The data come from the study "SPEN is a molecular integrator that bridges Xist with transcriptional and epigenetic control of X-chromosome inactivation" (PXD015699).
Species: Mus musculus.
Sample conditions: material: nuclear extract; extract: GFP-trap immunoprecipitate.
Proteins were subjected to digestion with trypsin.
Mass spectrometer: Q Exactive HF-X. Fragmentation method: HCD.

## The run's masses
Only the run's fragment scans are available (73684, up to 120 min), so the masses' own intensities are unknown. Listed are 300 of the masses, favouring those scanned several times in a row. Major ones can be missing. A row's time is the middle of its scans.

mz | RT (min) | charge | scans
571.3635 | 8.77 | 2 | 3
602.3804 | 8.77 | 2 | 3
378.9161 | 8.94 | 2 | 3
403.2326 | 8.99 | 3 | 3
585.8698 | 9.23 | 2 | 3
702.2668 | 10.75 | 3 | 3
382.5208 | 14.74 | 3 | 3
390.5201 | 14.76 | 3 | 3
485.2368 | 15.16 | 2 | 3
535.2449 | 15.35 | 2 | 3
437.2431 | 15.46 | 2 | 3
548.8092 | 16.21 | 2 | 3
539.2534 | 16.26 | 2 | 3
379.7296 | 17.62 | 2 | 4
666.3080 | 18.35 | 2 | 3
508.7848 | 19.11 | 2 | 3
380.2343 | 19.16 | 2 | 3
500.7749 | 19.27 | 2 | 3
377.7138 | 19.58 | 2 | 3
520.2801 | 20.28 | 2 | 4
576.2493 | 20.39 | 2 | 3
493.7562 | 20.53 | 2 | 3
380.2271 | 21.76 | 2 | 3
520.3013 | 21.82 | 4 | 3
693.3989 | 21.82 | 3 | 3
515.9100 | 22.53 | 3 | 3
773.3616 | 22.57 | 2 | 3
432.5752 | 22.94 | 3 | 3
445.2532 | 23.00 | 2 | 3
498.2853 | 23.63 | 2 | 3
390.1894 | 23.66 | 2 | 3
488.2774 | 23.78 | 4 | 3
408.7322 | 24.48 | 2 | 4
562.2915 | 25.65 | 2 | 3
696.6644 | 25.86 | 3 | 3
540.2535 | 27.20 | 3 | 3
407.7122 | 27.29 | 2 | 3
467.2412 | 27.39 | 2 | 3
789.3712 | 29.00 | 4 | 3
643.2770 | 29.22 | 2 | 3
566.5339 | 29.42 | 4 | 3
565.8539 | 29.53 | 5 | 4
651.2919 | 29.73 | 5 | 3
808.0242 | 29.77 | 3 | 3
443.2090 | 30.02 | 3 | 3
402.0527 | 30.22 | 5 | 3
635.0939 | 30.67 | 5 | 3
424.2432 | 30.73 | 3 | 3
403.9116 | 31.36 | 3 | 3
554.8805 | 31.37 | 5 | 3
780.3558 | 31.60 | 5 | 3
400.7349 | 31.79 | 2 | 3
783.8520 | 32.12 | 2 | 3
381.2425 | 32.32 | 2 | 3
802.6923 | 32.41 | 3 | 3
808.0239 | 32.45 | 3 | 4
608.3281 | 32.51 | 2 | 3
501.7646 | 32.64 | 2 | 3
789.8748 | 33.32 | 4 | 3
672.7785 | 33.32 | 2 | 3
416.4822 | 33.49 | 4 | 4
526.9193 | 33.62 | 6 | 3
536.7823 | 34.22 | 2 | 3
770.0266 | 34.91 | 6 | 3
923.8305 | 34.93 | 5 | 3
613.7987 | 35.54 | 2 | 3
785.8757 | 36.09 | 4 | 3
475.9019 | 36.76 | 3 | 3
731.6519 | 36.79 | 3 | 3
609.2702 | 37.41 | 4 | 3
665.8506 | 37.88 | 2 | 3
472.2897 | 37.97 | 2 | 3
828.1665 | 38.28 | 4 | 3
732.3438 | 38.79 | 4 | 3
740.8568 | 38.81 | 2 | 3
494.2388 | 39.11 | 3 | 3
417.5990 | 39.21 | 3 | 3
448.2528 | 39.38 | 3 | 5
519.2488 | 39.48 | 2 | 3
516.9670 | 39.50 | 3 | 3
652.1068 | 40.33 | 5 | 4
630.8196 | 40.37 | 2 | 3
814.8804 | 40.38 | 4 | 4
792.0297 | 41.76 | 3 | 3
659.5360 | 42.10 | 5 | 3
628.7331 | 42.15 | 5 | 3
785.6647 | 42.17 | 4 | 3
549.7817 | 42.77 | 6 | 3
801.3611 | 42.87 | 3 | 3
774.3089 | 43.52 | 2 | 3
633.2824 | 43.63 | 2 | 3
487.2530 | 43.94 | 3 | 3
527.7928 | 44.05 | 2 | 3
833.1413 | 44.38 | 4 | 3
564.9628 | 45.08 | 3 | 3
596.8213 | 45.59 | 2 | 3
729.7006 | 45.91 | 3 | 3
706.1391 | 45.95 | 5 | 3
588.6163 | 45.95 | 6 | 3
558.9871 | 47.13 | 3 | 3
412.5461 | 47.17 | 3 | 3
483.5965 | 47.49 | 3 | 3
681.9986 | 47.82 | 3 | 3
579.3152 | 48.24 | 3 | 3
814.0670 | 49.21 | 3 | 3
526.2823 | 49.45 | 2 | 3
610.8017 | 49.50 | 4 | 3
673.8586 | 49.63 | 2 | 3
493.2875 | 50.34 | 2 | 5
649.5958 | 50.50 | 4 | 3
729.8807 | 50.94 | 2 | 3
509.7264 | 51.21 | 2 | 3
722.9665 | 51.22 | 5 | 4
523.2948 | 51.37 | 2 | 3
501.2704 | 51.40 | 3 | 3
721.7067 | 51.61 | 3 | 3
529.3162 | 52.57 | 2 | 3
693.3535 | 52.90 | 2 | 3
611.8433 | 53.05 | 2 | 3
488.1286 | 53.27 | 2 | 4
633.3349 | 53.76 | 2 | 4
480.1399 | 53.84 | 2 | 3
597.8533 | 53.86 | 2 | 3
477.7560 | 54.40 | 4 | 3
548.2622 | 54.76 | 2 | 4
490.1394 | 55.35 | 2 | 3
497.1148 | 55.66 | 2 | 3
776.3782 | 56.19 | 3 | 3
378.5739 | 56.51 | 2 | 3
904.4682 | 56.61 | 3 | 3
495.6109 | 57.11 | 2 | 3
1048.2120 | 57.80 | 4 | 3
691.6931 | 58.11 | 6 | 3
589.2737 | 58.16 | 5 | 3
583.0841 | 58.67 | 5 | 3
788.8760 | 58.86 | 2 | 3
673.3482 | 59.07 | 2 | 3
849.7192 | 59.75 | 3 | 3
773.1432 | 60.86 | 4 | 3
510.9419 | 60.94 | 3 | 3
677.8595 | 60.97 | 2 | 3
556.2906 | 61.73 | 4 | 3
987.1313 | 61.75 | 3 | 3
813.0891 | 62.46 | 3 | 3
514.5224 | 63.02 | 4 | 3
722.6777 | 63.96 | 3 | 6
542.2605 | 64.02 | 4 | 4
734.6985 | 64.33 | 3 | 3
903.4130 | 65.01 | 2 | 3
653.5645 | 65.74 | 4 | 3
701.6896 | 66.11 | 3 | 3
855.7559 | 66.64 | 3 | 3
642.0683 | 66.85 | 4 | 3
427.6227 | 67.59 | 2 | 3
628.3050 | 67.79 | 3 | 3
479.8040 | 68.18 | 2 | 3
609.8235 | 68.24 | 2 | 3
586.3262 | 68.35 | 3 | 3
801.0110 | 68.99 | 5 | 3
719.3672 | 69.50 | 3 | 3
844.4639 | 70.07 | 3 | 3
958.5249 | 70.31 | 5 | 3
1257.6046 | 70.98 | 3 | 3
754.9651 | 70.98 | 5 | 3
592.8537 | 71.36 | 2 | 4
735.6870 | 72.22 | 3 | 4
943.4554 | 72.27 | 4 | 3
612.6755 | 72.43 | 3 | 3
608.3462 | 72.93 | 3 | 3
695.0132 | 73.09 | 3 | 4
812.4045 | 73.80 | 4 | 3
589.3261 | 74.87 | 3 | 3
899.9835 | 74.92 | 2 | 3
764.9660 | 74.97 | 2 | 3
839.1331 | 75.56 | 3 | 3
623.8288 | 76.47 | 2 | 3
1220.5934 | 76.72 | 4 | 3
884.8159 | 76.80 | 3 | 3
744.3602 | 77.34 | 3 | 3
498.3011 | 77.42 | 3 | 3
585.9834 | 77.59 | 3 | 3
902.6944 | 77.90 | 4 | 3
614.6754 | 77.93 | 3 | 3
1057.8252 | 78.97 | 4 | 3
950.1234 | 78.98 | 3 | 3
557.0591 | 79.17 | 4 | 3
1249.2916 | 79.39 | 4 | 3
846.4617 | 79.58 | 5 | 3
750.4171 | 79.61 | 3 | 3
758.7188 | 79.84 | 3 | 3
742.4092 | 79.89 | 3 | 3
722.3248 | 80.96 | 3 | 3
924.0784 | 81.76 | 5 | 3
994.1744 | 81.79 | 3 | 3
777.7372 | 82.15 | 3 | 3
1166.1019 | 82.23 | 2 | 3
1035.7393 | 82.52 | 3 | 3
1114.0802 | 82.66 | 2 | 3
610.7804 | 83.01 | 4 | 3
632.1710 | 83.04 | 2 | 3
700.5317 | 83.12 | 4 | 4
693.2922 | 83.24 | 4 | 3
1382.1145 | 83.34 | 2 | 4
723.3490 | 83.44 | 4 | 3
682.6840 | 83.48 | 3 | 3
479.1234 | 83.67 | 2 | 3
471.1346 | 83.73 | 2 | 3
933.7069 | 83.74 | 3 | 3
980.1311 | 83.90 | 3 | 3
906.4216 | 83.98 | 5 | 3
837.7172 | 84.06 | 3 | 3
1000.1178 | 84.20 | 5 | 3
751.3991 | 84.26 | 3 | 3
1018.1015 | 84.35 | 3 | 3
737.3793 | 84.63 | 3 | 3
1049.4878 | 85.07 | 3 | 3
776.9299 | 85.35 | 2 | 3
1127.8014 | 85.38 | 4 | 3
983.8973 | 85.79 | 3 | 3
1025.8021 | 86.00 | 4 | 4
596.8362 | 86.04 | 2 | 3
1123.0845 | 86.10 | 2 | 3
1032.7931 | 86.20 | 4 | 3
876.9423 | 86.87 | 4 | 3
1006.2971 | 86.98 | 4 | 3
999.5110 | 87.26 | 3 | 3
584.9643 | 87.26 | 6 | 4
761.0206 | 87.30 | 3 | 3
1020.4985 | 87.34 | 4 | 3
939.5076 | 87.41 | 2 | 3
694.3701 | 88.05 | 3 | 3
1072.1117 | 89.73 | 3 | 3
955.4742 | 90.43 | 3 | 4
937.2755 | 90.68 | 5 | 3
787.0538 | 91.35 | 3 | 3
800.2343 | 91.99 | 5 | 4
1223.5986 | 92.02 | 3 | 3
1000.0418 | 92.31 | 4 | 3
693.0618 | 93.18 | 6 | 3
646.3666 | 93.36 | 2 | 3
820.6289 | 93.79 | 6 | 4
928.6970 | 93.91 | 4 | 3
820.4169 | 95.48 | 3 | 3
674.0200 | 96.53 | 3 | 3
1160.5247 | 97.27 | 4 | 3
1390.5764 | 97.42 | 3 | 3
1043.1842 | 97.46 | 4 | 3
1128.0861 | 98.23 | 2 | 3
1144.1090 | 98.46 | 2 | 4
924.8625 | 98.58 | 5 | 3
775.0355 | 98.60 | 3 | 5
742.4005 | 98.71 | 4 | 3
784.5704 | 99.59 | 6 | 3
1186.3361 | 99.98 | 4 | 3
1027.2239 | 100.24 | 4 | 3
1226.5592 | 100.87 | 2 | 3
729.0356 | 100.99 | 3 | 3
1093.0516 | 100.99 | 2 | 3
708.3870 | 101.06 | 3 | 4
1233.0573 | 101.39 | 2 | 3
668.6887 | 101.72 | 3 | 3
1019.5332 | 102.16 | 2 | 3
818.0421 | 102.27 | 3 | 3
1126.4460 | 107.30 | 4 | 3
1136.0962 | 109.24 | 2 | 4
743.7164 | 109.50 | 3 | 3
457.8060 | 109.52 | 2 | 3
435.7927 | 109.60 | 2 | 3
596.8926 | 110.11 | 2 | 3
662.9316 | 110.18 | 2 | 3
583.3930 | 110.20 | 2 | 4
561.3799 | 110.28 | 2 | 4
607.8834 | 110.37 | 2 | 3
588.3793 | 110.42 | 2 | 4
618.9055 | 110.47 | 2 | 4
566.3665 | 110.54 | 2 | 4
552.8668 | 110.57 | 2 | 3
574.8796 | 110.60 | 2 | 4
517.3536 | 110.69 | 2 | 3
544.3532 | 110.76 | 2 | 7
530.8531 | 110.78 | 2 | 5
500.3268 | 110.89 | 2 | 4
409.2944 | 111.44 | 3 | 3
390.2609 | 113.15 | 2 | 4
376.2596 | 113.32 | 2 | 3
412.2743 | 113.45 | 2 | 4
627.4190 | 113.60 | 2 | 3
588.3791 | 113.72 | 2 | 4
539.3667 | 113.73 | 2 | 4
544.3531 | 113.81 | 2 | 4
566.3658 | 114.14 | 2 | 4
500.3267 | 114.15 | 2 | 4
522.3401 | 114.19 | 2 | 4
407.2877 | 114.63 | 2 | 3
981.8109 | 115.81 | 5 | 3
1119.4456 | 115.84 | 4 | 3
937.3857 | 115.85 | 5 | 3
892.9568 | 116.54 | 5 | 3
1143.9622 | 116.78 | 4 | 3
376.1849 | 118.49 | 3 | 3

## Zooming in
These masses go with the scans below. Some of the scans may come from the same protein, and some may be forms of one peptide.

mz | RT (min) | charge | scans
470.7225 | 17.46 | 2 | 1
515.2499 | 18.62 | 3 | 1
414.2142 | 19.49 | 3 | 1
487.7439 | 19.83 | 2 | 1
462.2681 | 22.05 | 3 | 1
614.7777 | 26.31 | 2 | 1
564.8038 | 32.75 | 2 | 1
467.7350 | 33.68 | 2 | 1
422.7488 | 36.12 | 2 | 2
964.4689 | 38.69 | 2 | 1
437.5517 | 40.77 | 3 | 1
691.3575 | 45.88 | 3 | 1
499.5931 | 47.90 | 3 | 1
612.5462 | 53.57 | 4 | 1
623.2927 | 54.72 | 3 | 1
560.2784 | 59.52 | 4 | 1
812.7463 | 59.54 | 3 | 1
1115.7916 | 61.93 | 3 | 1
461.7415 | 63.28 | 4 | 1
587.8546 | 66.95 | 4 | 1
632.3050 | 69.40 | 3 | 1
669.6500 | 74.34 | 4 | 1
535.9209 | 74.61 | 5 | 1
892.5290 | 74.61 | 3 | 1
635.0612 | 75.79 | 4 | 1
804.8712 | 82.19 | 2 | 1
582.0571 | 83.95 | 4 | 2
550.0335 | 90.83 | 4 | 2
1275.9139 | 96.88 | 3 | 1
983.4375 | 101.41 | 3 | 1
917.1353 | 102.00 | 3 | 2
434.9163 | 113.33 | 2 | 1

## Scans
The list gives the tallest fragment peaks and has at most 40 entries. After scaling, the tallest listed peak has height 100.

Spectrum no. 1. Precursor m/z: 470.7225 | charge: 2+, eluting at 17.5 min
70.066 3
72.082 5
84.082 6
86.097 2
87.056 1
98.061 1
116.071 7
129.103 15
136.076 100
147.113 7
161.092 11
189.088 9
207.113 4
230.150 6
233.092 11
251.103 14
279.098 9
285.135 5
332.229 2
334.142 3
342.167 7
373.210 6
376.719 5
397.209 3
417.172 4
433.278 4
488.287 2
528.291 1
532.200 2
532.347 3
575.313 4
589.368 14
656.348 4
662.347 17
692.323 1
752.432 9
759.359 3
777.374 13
Peak annotations: immonium V (72.082), immonium K-NH3 (84.082), immonium N (87.056), y1-H2O (129.103), immonium Y (136.076), y1 (147.113), a2 (251.103), b2 (279.098), int. SSNQ (417.172), y4 (488.287), y5 (575.313), y6 (662.347), y7-H2O (759.359), y7 (777.374)
Best match: YDSSNQVK
Reliability: high, 99%
Source protein: Methyl-CpG-binding domain protein 3 (Mbd3, Q9Z2D8)

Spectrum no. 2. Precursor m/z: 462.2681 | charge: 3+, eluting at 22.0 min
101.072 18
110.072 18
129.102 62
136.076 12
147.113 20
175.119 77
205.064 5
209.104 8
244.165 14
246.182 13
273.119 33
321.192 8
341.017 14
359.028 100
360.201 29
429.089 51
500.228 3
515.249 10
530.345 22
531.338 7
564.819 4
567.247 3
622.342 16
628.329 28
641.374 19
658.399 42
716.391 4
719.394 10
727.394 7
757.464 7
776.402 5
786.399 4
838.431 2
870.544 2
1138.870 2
Peak annotations: immonium Q (101.072), y1-H2O (129.102), y1 (147.113), y5-NH3^2 (321.192), b4 (515.249), y4 (530.345), y9^2 (564.819), b5 (628.329), y5-NH3 (641.374), y5 (658.399), b6 (727.394), y6 (757.464), b7-NH3 (838.431), y7 (870.544)
Best match: KQEELVQQVRK
Reliability: high, 99%
Source protein: Methyl-CpG-binding domain protein 3 (Mbd3, Q9Z2D8)

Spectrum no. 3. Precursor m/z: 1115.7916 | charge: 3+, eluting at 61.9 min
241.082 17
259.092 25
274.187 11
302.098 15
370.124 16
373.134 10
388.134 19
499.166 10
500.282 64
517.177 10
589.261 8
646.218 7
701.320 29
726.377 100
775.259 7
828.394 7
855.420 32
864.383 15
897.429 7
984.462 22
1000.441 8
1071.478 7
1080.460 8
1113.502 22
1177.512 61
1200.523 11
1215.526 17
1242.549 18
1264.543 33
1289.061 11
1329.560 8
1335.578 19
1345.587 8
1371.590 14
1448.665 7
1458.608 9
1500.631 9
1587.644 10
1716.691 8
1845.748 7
Peak annotations: int. EE-H2O (241.082), int. EE (259.092), y2 (274.187), b3 (302.098), int. EEE-H2O (370.124), b4 (373.134), int. EEE (388.134), y4 (500.282), int. EEEE (517.177), y6 (726.377), y7 (855.420), b9 (897.429), y8 (984.462), b10 (1000.441), b11 (1071.478), y9 (1113.502), b12 (1200.523), y10 (1242.549), b13 (1329.560), y11 (1371.590), b14 (1458.608), y12 (1500.631), b15 (1587.644), b16 (1716.691)
Best match: DGEAPLDKACAEEEEEEEEEEEEPEPERV
Reliability: high, 99%
Source protein: Methyl-CpG-binding domain protein 3 (Mbd3, Q9Z2D8)
Probably mixed in: NLNNSNLFSPVNHDSEDLASPSEYPENGER (3+, m/z 1115.84): y6 (701.320), y7 (864.383), y9 (1080.460), y10 (1177.512), y11 (1264.543), y12 (1335.578), y13 (1448.665)

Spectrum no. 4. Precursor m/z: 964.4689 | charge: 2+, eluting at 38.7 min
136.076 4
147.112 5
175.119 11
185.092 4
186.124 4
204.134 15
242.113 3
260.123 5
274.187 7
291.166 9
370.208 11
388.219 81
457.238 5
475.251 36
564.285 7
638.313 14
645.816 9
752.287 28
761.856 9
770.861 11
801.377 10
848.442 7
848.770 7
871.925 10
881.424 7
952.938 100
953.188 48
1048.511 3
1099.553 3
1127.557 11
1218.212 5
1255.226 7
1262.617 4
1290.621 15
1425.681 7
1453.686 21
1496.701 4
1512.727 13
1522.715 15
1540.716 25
Peak annotations: immonium Y (136.076), y1 (147.112), int. SP (185.092), y2-H2O (186.124), y2 (204.134), int. PSG (242.113), y3 (291.166), y4-H2O (370.208), y4 (388.219), y5-H2O (457.238), y5 (475.251), b11^2 (564.285), y6 (638.313), b12^2 (645.816), b14-H2O^2 (761.856), b14^2 (770.861), y7 (801.377), b9 (881.424), b11 (1127.557), b12 (1290.621), b13 (1453.686), y13 (1512.727), b14-H2O (1522.715), b14 (1540.716)
Best match: SGLSAGHRDVFYYSPSGK
Reliability: high, 99%
Source protein: Methyl-CpG-binding domain protein 3 (Mbd3, Q9Z2D8)

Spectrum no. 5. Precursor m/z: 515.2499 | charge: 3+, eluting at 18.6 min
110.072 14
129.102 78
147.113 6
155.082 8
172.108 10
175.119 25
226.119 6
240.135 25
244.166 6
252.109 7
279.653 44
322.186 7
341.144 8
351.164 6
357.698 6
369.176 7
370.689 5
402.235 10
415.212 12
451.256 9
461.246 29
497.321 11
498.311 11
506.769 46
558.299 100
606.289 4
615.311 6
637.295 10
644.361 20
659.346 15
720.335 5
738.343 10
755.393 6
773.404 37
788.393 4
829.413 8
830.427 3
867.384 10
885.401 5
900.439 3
Peak annotations: y1 (175.119), y5^2 (279.653), int. PQD (341.144), y4 (461.246), y5 (558.299), y11-H2O^2 (606.289), b6-H2O (637.295), y6 (659.346), b7-H2O (738.343), y7 (788.393), b8-H2O (867.384), b8 (885.401)
Best match: EGKPQDTETPGQTR
Reliability: fairly high, 90%
Source protein: Developmental pluripotency-associated protein 4 (Dppa4, Q8CCG4)

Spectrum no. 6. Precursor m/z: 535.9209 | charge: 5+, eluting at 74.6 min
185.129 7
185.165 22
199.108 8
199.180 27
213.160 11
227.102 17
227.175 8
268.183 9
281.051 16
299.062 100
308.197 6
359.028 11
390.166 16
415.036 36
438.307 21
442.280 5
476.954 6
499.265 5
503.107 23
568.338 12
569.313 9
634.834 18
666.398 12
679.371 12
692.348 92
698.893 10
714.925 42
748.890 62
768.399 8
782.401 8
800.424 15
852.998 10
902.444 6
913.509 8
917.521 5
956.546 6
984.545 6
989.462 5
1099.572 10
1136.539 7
Peak annotations: b5^2 (268.183), b3-NH3 (308.197), b4 (438.307), y12^3 (476.954), y9^2 (568.338), y11^2 (666.398), y12^2 (714.925), y14^2 (852.998), y15^2 (917.521)
Best match: KVPIPPIPEYLPPVNLIHRDVLR
Reliability: fairly high, 90%
Source protein: Developmental pluripotency-associated protein 4 (Dppa4, Q8CCG4)

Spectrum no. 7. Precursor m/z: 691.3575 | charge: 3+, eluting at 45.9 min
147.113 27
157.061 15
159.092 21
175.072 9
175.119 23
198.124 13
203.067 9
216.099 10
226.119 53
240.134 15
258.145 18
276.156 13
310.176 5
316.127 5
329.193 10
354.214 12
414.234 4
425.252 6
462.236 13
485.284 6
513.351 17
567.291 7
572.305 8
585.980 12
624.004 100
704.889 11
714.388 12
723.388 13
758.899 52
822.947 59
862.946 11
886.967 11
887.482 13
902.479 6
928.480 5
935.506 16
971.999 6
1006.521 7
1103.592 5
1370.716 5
Peak annotations: y1 (147.113), immonium W (159.092), a2 (175.072), int. PQ-CO (198.124), b2 (203.067), int. PQ (226.119), y2-H2O (258.145), y2 (276.156), int. PQK (354.214), int. KAVD (414.234), int. PQKA (425.252), y3 (462.236), y15^3 (624.004), y11^2 (723.388), y12^2 (758.899), y13^2 (822.947), y15^2 (935.506), y8 (1103.592)
Best match: SDPQKAVDQPRQLFWEK
Reliability: high, 99%
Source protein: Methyl-CpG-binding domain protein 3 (Mbd3, Q9Z2D8)

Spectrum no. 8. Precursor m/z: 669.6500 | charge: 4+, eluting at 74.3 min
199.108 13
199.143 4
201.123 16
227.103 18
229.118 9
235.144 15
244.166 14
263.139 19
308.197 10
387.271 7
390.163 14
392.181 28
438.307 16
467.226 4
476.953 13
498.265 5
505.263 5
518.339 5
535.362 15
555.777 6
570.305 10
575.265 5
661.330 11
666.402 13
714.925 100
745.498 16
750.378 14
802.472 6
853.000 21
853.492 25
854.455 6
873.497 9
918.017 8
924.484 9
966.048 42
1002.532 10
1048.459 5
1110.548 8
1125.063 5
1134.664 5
The same neutral mass as scan 6, in a different charge state and at about the same time. Shared peaks include that scan's b4, y11^2, y12^2, y12^3 and y14^2.
Peak annotations: int. PE-CO (199.108), int. PE (227.103), b3-NH3 (308.197), y3 (387.271), b4 (438.307), y12^3 (476.953), b5-NH3 (518.339), b5 (535.362), y11^2 (666.402), y12^2 (714.925), b7 (745.498), y14^2 (853.000), y16^2 (966.048), b10 (1134.664)
Best match: KVPIPPIPEYLPPVNLIHRDVLR
Reliability: fairly high, 90%
Source protein: Developmental pluripotency-associated protein 4 (Dppa4, Q8CCG4)

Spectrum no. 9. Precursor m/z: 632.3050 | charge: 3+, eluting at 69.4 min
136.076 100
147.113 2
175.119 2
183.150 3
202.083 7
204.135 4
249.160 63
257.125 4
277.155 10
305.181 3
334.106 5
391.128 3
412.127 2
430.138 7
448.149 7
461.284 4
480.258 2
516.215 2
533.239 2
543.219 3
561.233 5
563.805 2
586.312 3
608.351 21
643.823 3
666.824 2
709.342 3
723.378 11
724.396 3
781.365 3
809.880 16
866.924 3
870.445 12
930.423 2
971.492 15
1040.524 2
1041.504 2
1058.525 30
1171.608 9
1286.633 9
Peak annotations: immonium Y (136.076), y1 (147.113), int. GGS (202.083), y2 (204.135), a2 (249.160), b2 (277.155), y3 (305.181), int. SMD (334.106), int. GSMD (391.128), y4 (461.284), y10^2 (586.312), y5 (608.351), y11^2 (643.823), y12^2 (709.342), y6 (723.378), y14^2 (781.365), y15^2 (809.880), y7 (870.445), y8 (971.492), y9-H2O (1040.524), y9-NH3 (1041.504), y9 (1058.525), y10 (1171.608), y11 (1286.633)
Best match: YLGGSMDLSTFDFRTGK
Reliability: high, 99%
Source protein: Methyl-CpG-binding domain protein 3 (Mbd3, Q9Z2D8)

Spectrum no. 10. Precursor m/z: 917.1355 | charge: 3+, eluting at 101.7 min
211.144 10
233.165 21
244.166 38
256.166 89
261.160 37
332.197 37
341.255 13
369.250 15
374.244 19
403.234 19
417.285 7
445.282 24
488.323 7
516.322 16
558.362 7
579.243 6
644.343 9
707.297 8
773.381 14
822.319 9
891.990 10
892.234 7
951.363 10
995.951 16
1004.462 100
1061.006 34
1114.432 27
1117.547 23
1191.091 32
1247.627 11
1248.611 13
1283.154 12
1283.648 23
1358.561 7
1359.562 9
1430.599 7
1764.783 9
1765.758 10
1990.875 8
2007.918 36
Peak annotations: int. LP (211.144), int. LF-CO (233.165), y2 (244.166), b3 (256.166), int. LF (261.160), int. ALF (332.197), a4 (341.255), b4 (369.250), int. LFL (374.244), int. IALF (445.282), a5 (488.323), b5 (516.322), y18-NH3^2 (995.951), y18^2 (1004.462), y19^2 (1061.006), y20^2 (1117.547), y21^2 (1191.091), y22^2 (1247.627), y23^2 (1283.154), y23^2 M+1 (1283.648), y18-NH3 (1990.875), y18 (2007.918)
Best match: AIALFLLPACTFPPPHLE[Dehydrated]DNM[Oxidation]LCPK
Reliability: very low, 15%
Not ruled out: AIALFLLPACTFPPPHLED[Dehydrated]NM[Oxidation]LCPK [very low, 10%]; AIALFLLPACT[Dehydrated]FPPPHLEDNM[Oxidation]LCPK [very low, 10%]; none of these [medium, 65%]
Source protein: Developmental pluripotency-associated protein 4 (Dppa4, Q8CCG4), if the peptide is right

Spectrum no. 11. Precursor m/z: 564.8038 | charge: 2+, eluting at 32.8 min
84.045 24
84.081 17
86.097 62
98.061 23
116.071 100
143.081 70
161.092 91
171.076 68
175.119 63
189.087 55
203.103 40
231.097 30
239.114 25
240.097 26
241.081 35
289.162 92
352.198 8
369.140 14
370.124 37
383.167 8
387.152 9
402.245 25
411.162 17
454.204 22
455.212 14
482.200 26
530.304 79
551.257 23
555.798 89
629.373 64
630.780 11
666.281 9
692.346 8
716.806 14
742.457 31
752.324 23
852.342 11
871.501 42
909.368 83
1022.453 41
Peak annotations: immonium E-H2O (84.045), immonium L/I (86.097), y1 (175.119), b2-H2O (240.097), b2-NH3 (241.081), b3-H2O (369.140), b3-NH3 (370.124), b3 (387.152), y3 (402.245), y4 (530.304), prec-H2O^2 (555.798), y5 (629.373), y6 (742.457), y7 (871.501)
Best match: QEELVQQVR
Reliability: high, 99%
Source protein: Methyl-CpG-binding domain protein 3 (Mbd3, Q9Z2D8)

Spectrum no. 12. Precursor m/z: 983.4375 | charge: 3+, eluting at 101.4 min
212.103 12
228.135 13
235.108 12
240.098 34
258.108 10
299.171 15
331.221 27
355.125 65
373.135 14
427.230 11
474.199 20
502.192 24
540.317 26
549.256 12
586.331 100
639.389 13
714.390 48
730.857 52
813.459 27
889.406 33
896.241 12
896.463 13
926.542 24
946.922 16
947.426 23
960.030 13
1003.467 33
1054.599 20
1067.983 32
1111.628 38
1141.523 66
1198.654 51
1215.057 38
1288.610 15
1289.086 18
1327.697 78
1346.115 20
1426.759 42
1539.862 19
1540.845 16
Peak annotations: int. SF (235.108), b2-H2O (240.098), b2 (258.108), y2 (331.221), b3-H2O (355.125), b3 (373.135), b4-H2O (502.192), y4 (549.256), y12^2 (730.857), y15^2 (889.406), y16^2 (946.922), y16^2 M+1 (947.426), y17^2 (1003.467), y18^2 (1067.983), y19^2 (1141.523), y20^2 (1215.057), y22^2 (1346.115)
Best match: EQDFFFELDAMDHLQSFIADCDRR
Reliability: fairly high, 90%
Source protein: Putative RNA-binding protein Luc7-like 2 (Luc7l2, Q7TNC4)

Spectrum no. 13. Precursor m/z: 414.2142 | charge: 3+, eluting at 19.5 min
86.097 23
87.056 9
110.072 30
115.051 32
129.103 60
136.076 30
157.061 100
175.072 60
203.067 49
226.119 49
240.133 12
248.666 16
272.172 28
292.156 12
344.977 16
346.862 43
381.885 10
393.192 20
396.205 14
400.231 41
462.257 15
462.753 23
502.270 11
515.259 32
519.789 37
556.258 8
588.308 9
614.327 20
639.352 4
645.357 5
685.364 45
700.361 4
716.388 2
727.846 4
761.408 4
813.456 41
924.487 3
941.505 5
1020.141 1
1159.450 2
Relative to scan 7, this peptide measures about 831.43 Da lighter. The peaks in common include that scan's b2. Shifted by that mass, divided by the ion's charge: that scan's y15^2 to 519.789 (y9^2 here), y15^3 to 346.862 (y9^3 here).
Peak annotations: a2 (175.072), b2 (203.067), int. PQ (226.119), y2 (272.172), y9^3 (346.862), y3 (400.231), y8-H2O^2 (462.257), y8-NH3^2 (462.753), y4 (515.259), y9^2 (519.789), y5 (614.327), y6 (685.364), y7 (813.456), y8-NH3 (924.487)
Best match: SDPQKAVDQPR
Reliability: high, 99%
Source protein: Methyl-CpG-binding domain protein 3 (Mbd3, Q9Z2D8)

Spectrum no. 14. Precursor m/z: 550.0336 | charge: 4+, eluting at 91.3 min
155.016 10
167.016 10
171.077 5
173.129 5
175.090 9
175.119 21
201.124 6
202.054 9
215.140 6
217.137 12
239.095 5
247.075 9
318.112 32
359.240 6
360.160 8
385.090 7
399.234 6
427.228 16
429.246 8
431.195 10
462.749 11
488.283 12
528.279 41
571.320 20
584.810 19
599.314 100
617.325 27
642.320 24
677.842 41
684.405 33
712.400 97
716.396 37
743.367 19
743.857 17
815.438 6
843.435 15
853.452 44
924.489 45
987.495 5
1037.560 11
Peak annotations: y1 (175.119), int. DM (247.075), int. MAD (318.112), y3 (359.240), int. DML (360.160), b3 (399.234), y7^2 (427.228), int. LMAD (431.195), y8^2 (462.749), y4 (488.283), b4 (528.279), a5 (571.320), y10^2 (584.810), b5 (599.314), y5 (617.325), y11^2 (642.320), y12^2 (677.842), a6 (684.405), b6 (712.400), y6 (716.396), y13^2 (743.367), b7 (843.435), y7 (853.452), y8 (924.489), y9 (1037.560)
Best match: RLEEALMADMLAHVEELAR
Reliability: high, 99%
Source protein: Methyl-CpG-binding domain protein 3 (Mbd3, Q9Z2D8)

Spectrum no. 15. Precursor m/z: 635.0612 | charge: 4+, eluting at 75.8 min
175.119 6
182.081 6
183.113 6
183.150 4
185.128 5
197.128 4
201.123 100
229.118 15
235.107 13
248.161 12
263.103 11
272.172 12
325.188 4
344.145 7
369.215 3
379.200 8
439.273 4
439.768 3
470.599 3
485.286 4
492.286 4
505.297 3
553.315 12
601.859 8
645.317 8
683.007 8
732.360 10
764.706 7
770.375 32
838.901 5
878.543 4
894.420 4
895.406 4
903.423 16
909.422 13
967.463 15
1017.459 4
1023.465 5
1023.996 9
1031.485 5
Peak annotations: a2 (201.123), b2 (229.118), int. DF-CO (235.107), y2 (248.161), int. DF (263.103), b3 (344.145), y3 (379.200), y4 (492.286), y15^3 (645.317), y16^3 (683.007), y6-H2O (732.360), y18^3 (770.375), y13^2 (838.901), y14^2 (903.423), y15^2 (967.463), b16^2 (1023.465)
Best match: DIDFLKEEEHDRFLEEIMTK
Reliability: high, 99%
Source protein: Inosine-5'-monophosphate dehydrogenase 2 (Impdh2, P24547)

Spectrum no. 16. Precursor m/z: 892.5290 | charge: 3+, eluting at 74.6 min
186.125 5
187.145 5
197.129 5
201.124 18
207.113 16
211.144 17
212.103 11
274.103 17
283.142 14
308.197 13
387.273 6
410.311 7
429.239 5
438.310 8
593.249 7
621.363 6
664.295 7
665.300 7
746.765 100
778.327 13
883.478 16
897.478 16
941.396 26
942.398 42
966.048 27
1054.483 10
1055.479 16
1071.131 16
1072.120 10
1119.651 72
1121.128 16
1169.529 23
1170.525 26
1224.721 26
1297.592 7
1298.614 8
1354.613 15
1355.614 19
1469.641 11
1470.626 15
Same neutral mass as scan 8, in a different charge state and at about the same time. Recurring here: scan 8's b4, y3 and y16^2.
Peak annotations: b2-NH3 (211.144), b3-NH3 (308.197), y3 (387.273), b4 (438.310), y16^2 (966.048), y18^2 (1071.131), y19^2 (1119.651), y21^2 (1224.721)
Best match: KVPIPPIPEYLPPVNLIHRDVLR
Reliability: low, 60%
Not ruled out: none of these [low, 40%]
Source protein: Developmental pluripotency-associated protein 4 (Dppa4, Q8CCG4), if the peptide is right

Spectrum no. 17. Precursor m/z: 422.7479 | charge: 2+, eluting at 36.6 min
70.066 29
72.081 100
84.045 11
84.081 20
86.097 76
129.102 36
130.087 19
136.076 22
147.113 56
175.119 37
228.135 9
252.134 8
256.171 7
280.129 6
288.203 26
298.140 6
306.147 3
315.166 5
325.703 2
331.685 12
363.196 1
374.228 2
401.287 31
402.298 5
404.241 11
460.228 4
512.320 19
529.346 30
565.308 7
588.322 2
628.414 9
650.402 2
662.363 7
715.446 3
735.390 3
Peak annotations: immonium V (72.081), immonium E-H2O (84.045), immonium L/I (86.097), y1 (175.119), int. VQ (228.135), y2 (288.203), b3-H2O (298.140), int. SVQ (315.166), y3 (401.287), y4-NH3 (512.320), y4 (529.346), y5 (628.414), y6 (715.446)
Best match: ESVQILR
Reliability: high, 99%
Source protein: Homeobox protein TGIF1 (Tgif1, P70284)

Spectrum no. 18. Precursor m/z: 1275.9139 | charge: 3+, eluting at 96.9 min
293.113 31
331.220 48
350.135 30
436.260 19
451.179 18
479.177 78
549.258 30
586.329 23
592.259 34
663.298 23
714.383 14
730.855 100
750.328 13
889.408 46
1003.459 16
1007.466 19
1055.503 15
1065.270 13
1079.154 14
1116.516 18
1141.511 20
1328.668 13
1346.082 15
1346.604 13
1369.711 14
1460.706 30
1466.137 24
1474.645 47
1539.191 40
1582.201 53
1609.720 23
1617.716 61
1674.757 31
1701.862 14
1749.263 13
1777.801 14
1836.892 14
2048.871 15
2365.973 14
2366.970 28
Against scan 12, this peptide measures about 877.43 Da heavier. The peaks in common include scan 12's y2, y4, y12^2, y15^2, y17^2 and y19^2.
Peak annotations: int. YE (293.113), y2 (331.220), b3 (350.135), a4 (451.179), b4 (479.177), y4 (549.258), b5 (592.259), b6 (663.298), y12^2 (730.855), b7 (750.328), y15^2 (889.408), y17^2 (1003.459), b9 (1007.466), y19^2 (1141.511), y22^2 (1346.082), y12 (1460.706), y24-NH3^2 (1466.137), y24^2 (1474.645), y26^2 (1582.201), y27^2 (1617.716), b14-NH3 (1674.757), y15 (1777.801), b20 (2365.973), b20 M+1 (2366.970)
Best match: ADYEIASKEQDFFFELDAMDHLQSFIADCDRR
Reliability: fairly high, 90%
Source protein: Putative RNA-binding protein Luc7-like 2 (Luc7l2, Q7TNC4)

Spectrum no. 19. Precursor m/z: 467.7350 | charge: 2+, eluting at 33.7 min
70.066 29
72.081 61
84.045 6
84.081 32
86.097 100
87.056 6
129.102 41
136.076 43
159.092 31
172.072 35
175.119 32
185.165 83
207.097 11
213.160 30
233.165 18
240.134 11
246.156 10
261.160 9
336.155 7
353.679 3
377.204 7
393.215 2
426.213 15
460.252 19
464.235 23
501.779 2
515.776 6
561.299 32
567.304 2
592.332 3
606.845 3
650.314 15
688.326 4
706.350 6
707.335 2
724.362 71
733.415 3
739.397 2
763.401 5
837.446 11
Peak annotations: no assignments
Best match: no peptide assigned

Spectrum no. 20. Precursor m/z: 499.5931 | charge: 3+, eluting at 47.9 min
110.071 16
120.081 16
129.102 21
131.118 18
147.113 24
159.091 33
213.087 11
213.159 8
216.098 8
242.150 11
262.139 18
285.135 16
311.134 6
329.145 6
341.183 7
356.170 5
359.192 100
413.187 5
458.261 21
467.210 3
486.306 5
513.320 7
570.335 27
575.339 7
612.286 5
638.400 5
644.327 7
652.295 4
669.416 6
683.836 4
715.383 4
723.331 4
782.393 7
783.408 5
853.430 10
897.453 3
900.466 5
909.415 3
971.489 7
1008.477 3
Peak annotations: immonium H (110.071), immonium F (120.081), y1-H2O (129.102), y1 (147.113), immonium W (159.091), int. PD (213.087), b2 (242.150), y2 (262.139), int. FH (285.135), y3-H2O (341.183), int. FHA (356.170), y3 (359.192), y4 (458.261), y12-NH3^2 (683.836), y6 (715.383), b7 (782.393), b8 (853.430), y9 (971.489)
Best match: LQFHAGQAWVPDK
Reliability: high, 99%
Source protein: Developmental pluripotency-associated protein 4 (Dppa4, Q8CCG4)

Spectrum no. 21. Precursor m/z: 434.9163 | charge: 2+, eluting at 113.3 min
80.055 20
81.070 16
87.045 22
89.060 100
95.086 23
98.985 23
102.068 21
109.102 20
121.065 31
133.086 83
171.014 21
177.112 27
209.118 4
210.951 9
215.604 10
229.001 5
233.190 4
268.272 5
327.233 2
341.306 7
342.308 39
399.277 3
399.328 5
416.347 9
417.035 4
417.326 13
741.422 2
Peak annotations: no assignments
Best match: no reliable match

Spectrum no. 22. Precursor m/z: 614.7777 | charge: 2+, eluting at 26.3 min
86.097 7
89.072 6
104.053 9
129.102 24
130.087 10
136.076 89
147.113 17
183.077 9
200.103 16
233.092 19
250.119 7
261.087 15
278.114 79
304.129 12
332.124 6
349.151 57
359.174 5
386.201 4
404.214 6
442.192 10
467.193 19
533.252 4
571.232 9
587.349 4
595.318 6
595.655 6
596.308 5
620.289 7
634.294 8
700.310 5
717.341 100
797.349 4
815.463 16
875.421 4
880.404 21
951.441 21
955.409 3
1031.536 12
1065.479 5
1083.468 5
Peak annotations: y1-H2O (129.102), y1-NH3 (130.087), immonium Y (136.076), y1 (147.113), a2 (250.119), b2-NH3 (261.087), b2 (278.114), b3-NH3 (332.124), b3 (349.151), y6^2 (359.174), y3-H2O (386.201), y3 (404.214), int. PSEQ (442.192), y4 (533.252), int. PSEQE (571.232), y5 (620.289), y6-NH3 (700.310), y6 (717.341), y7 (880.404), y8 (951.441), y9 (1065.479)
Best match: YNAYPSEQEK
Reliability: high, 99%
Source protein: Homeobox protein TGIF1 (Tgif1, P70284) (or a close relative)

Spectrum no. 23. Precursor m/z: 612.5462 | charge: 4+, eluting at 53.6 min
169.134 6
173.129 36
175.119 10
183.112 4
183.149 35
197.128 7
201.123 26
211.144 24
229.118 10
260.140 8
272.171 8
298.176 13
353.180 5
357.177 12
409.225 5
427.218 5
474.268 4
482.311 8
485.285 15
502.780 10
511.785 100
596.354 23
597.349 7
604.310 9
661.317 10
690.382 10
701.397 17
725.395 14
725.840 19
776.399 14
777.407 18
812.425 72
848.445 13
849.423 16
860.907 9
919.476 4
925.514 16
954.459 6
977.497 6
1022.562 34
Peak annotations: a2 (201.123), b2 (229.118), b3 (357.177), y11^2 (661.317), y12^2 (725.840), b16^2 (849.423), y15^2 (860.907), y8 (977.497)
Best match: VEQLGAEGNVEESQKVMDEVEK
Reliability: fairly high, 90%
Source protein: Putative RNA-binding protein Luc7-like 2 (Luc7l2, Q7TNC4)
Probably mixed in: SLPLSEGGPPLR (2+, m/z 611.84): y1 (175.119), b3 (298.176), y4 (482.311), y6 (596.354), y7 (725.395), y8 (812.425), y9 (925.514), y10 (1022.562)

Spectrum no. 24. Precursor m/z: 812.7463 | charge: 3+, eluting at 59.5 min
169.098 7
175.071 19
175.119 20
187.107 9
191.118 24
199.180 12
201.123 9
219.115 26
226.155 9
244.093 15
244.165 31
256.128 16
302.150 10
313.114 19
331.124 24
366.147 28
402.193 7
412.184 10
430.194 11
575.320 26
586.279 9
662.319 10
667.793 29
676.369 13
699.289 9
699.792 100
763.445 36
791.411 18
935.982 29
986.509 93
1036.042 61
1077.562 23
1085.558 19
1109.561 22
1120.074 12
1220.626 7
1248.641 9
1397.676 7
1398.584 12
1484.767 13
Peak annotations: y1 (175.119), a2 (191.118), b2 (219.115), b3-CH4SO (302.150), b3 (366.147), y12^2 (763.445), prec-CH4SO^3 (791.411), y15^2 (935.982), y16^2 (986.509), y17^2 (1036.042), y18-CH4SO^2 (1077.562), y18^2 (1109.561)
Best match: AFM[Oxidation]VTDDDIRKQEELVQQVR
Reliability: fairly high, 90%
Source protein: Methyl-CpG-binding domain protein 3 (Mbd3, Q9Z2D8)

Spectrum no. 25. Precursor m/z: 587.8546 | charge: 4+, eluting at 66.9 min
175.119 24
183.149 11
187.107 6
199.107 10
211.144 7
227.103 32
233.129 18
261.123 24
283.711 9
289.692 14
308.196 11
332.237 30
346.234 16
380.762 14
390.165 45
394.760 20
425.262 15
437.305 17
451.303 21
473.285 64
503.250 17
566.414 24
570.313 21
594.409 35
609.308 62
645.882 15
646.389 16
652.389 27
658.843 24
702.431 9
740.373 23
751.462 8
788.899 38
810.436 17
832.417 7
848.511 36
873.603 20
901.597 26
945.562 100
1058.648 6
Peak annotations: y1 (175.119), int. PI-CO (183.149), int. PE-CO (199.107), int. PI (211.144), int. PE (227.103), int. PIP (308.196), b6^2 (346.234), int. PEY (390.165), b7^2 (394.760), y3 (425.262), b8^2 (451.303), y8^2 (473.285), int. IPEY (503.250), a5 (566.414), b5 (594.409), b11^2 (645.882), b11^2 M+1 (646.389), y5 (652.389), b12^2 (702.431), y6 (751.462), y7 (848.511), a8 (873.603), b8 (901.597), y8 (945.562), y9 (1058.648)
Best match: RKVPIPPIPEYLPPVNLIHR
Reliability: high, 99%
Source protein: Developmental pluripotency-associated protein 4 (Dppa4, Q8CCG4)

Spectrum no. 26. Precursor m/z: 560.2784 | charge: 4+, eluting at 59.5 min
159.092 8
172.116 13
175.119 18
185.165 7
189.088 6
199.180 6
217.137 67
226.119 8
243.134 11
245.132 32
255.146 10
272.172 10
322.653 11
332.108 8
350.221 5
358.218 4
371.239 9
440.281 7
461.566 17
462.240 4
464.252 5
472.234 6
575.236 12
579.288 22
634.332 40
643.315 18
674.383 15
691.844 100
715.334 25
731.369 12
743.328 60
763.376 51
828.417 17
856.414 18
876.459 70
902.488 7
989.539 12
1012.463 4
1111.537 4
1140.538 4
Peak annotations: immonium W (159.092), y1 (175.119), int. PQ (226.119), y2-NH3 (255.146), y2 (272.172), y3 (371.239), y11^3 (461.566), b3 (472.234), b4 (575.236), y9^2 (579.288), y10^2 (643.315), y11^2 (691.844), a6 (715.334), b6 (743.328), a7 (828.417), b7 (856.414), y9-NH3 (1140.538)
Best match: RWECPALPQGWEREEVPR
Reliability: high, 99%
Source protein: Methyl-CpG-binding domain protein 3 (Mbd3, Q9Z2D8)

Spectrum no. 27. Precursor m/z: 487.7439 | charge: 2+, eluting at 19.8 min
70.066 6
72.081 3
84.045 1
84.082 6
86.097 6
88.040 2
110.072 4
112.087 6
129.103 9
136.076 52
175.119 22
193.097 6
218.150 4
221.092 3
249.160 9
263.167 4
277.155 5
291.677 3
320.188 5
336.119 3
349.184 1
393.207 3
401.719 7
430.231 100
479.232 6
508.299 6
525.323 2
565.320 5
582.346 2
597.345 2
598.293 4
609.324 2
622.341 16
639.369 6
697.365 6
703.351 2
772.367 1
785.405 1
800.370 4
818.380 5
Peak annotations: immonium P (70.066), a1 (88.040), immonium R-NH3 (112.087), immonium Y (136.076), y1 (175.119), int. GY-CO (193.097), int. GY (221.092), y4^2 (263.167), y5^2 (291.677), y6^2 (320.188), b3 (336.119), y7-NH3^2 (393.207), y7^2 (401.719), y8^2 (430.231), prec-NH3^2 (479.232), y4-NH3 (508.299), y4 (525.323), y5-NH3 (565.320), y5 (582.346), y6-NH3 (622.341), y6 (639.369), y7-NH3 (785.405), b8 (800.370)
Best match: DGYGGPPRR
Reliability: high, 99%
Source protein: RNA-binding motif protein, X chromosome (Rbmx, Q9WV02)

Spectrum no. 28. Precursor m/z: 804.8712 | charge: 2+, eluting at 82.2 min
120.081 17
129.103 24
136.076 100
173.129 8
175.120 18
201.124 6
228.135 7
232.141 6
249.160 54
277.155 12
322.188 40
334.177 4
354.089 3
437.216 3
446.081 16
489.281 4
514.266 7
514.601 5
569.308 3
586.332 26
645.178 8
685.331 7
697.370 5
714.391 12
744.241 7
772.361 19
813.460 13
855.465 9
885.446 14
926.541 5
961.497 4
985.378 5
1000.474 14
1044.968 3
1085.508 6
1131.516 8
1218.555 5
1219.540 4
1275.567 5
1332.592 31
Compared with scan 9, this peptide measures about 286.17 Da lighter. Shared peaks include scan 9's b2. Shifted by that mass: scan 9's y4 to 175.120 (y1 here), y5 to 322.188 (y2 here), y6 to 437.216 (y3 here), y8 to 685.331 (y5 here), y9 to 772.361 (y6 here).
Peak annotations: immonium F (120.081), immonium Y (136.076), int. LS-CO (173.129), y1 (175.120), int. LS (201.124), int. LGG (228.135), a2 (249.160), b2 (277.155), y2 (322.188), b3 (334.177), y3 (437.216), y5 (685.331), y6 (772.361), y7 (885.446), y8 (1000.474), y9 (1131.516), y10 (1218.555), y11 (1275.567), y12 (1332.592)
Best match: YLGGSMDLSTFDFR
Reliability: high, 99%
Source protein: Methyl-CpG-binding domain protein 3 (Mbd3, Q9Z2D8)

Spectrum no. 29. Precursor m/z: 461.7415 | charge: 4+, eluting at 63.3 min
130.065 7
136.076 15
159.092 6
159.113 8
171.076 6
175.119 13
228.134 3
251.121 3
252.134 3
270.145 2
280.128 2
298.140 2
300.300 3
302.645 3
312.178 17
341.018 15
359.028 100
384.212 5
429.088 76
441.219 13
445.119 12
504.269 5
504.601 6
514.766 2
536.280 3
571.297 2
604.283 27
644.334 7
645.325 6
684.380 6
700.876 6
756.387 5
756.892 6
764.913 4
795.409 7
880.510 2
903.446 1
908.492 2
Peak annotations: immonium Y (136.076), immonium W (159.092), y1 (175.119), b3-H2O (298.140), y4^2 (302.645), y2 (312.178), y3 (441.219), int. LRDW (571.297), y4 (604.283), y9^2 (644.334), y10^2 (700.876), y11-NH3^2 (756.387), y11-NH3^2 M+1 (756.892), y6 (903.446)
Best match: ESVQILRDWLYEHR
Reliability: high, 99%
Source protein: Homeobox protein TGIF1 (Tgif1, P70284)

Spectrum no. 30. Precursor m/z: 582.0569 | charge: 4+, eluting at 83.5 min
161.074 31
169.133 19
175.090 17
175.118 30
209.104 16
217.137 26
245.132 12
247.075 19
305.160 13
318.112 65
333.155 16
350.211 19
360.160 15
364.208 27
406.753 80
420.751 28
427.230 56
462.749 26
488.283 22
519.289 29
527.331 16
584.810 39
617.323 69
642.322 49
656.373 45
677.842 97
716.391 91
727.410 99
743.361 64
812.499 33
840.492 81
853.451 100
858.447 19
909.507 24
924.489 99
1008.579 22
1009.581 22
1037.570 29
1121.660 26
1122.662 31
Relative to scan 14, the neutral mass is about 128.09 Da heavier. Recurring here: that scan's y7^2, y8, y8^2, y9, y10^2, y11^2, y12^2 and y13^2. Moved by the same mass: that scan's b3 to 527.331 (b4 here), b4 to 656.373 (b5 here), b5 to 727.410 (b6 here), b6 to 840.492 (b7 here).
Peak annotations: y1 (175.118), int. AH (209.104), int. LM-CO (217.137), int. LM (245.132), int. DM (247.075), int. MAD (318.112), int. DML (360.160), b6^2 (364.208), b7^2 (420.751), y7^2 (427.230), y8^2 (462.749), y4 (488.283), y9^2 (519.289), b4 (527.331), y10^2 (584.810), y5 (617.323), y11^2 (642.322), b5 (656.373), y12^2 (677.842), y6 (716.391), b6 (727.410), y13^2 (743.361), a7 (812.499), b7 (840.492), y7 (853.451), y8 (924.489), y9 (1037.570)
Best match: KRLEEALMADMLAHVEELAR
Reliability: high, 99%
Source protein: Methyl-CpG-binding domain protein 3 (Mbd3, Q9Z2D8)

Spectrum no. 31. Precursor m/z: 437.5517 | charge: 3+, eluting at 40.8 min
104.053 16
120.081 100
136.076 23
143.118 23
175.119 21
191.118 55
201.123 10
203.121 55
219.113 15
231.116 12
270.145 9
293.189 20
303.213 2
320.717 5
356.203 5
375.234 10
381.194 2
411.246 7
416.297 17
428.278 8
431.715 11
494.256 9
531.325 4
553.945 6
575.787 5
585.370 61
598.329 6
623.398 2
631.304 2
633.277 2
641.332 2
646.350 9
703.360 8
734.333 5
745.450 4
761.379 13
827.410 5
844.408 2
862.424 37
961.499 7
Peak annotations: immonium M (104.053), immonium F (120.081), a2 (191.118), int. VT (201.123), int. MV-CO (203.121), b2 (219.113), int. MV (231.116), y2 (303.213), y6^2 (381.194), y3 (416.297), y7^2 (431.715), y4 (531.325), y5 (646.350), y6 (761.379), y7-H2O (844.408), y7 (862.424), y8 (961.499)
Best match: AFMVTDDDIRK
Reliability: high, 99%
Source protein: Methyl-CpG-binding domain protein 3 (Mbd3, Q9Z2D8)

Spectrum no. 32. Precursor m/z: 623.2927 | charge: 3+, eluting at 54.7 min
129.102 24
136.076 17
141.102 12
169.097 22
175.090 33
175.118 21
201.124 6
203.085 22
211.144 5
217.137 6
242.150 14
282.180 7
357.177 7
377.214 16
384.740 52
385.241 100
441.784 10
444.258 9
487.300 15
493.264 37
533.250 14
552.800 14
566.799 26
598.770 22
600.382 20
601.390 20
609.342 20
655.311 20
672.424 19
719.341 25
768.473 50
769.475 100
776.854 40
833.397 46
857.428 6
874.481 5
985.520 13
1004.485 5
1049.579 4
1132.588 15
Peak annotations: a2 (175.090), y1 (175.118), b2 (203.085), int. LDQ (357.177), y3 (377.214), y10^2 (533.250), y11^2 (598.770), y12^2 (655.311), y13^2 (719.341), y14^2 (776.854), y15^2 (833.397)
Best match: AMLDQLMGTSRDGDTTR
Reliability: high, 99%
Source protein: Putative RNA-binding protein Luc7-like 2 (Luc7l2, Q7TNC4)

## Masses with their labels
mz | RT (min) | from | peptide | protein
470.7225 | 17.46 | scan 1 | YDSSNQVK | Mbd3
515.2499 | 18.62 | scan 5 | EGKPQDTETPGQTR | Dppa4
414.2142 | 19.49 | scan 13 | SDPQKAVDQPR | Mbd3
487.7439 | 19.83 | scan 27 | DGYGGPPRR | Rbmx
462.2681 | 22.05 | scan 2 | KQEELVQQVRK | Mbd3
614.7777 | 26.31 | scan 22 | YNAYPSEQEK | Tgif1 (or a close relative)
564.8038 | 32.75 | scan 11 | QEELVQQVR | Mbd3
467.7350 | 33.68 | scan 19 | unknown | -
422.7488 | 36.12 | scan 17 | ESVQILR | Tgif1
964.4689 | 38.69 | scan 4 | SGLSAGHRDVFYYSPSGK | Mbd3
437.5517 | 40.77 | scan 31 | AFMVTDDDIRK | Mbd3
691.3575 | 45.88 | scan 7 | SDPQKAVDQPRQLFWEK | Mbd3
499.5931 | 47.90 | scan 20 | LQFHAGQAWVPDK | Dppa4
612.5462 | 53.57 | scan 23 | VEQLGAEGNVEESQKVMDEVEK | Luc7l2
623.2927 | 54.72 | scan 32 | AMLDQLMGTSRDGDTTR | Luc7l2
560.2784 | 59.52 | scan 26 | RWECPALPQGWEREEVPR | Mbd3
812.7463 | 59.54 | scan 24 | AFM[Oxidation]VTDDDIRKQEELVQQVR | Mbd3
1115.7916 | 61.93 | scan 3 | DGEAPLDKACAEEEEEEEEEEEEPEPERV | Mbd3
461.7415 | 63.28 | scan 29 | ESVQILRDWLYEHR | Tgif1
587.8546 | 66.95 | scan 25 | RKVPIPPIPEYLPPVNLIHR | Dppa4
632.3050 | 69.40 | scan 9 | YLGGSMDLSTFDFRTGK | Mbd3
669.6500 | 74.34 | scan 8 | KVPIPPIPEYLPPVNLIHRDVLR | Dppa4
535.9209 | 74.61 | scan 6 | KVPIPPIPEYLPPVNLIHRDVLR | Dppa4
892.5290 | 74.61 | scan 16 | KVPIPPIPEYLPPVNLIHRDVLR (uncertain) | Dppa4, if the peptide is right
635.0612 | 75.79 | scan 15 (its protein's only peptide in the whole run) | DIDFLKEEEHDRFLEEIMTK | Impdh2 (rests on one peptide)
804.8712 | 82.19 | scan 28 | YLGGSMDLSTFDFR | Mbd3
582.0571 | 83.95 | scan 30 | KRLEEALMADMLAHVEELAR | Mbd3
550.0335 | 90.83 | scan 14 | RLEEALMADMLAHVEELAR | Mbd3
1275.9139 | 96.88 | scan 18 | ADYEIASKEQDFFFELDAMDHLQSFIADCDRR | Luc7l2
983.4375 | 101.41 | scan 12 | EQDFFFELDAMDHLQSFIADCDRR | Luc7l2
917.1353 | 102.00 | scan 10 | AIALFLLPACTFPPPHLE[Dehydrated]DNM[Oxidation]LCPK (only a guess) | Dppa4, if the peptide is right
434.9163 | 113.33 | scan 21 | unknown | -

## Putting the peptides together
- Scans 1, 2, 3, 4, 7, 9, 11, 13, 14, 24, 26, 28, 30 and 31: 14 peptides of Methyl-CpG-binding domain protein 3 (Mbd3, Q9Z2D8). These scans cover residues 5-22, 24-41, 52-68, 83-90, 125-141 and 217-285 of its 285 residues.
- Scans 5, 6, 8, 20 and 25: 4 peptides of Developmental pluripotency-associated protein 4 (Dppa4, Q8CCG4). These scans cover residues 53-90 and 242-254 of its 296 residues. Scans 10 and 16 may belong here too.
- Scans 12, 18, 23 and 32: 4 peptides of Putative RNA-binding protein Luc7-like 2 (Luc7l2, Q7TNC4). These scans cover residues 9-25, 69-100 and 140-161 of its 392 residues.
- Scans 17, 22 and 29: 3 peptides of Homeobox protein TGIF1 (Tgif1, P70284). These scans cover residues 45-68 of its 272 residues. 1 of the peptides could also come from a close relative.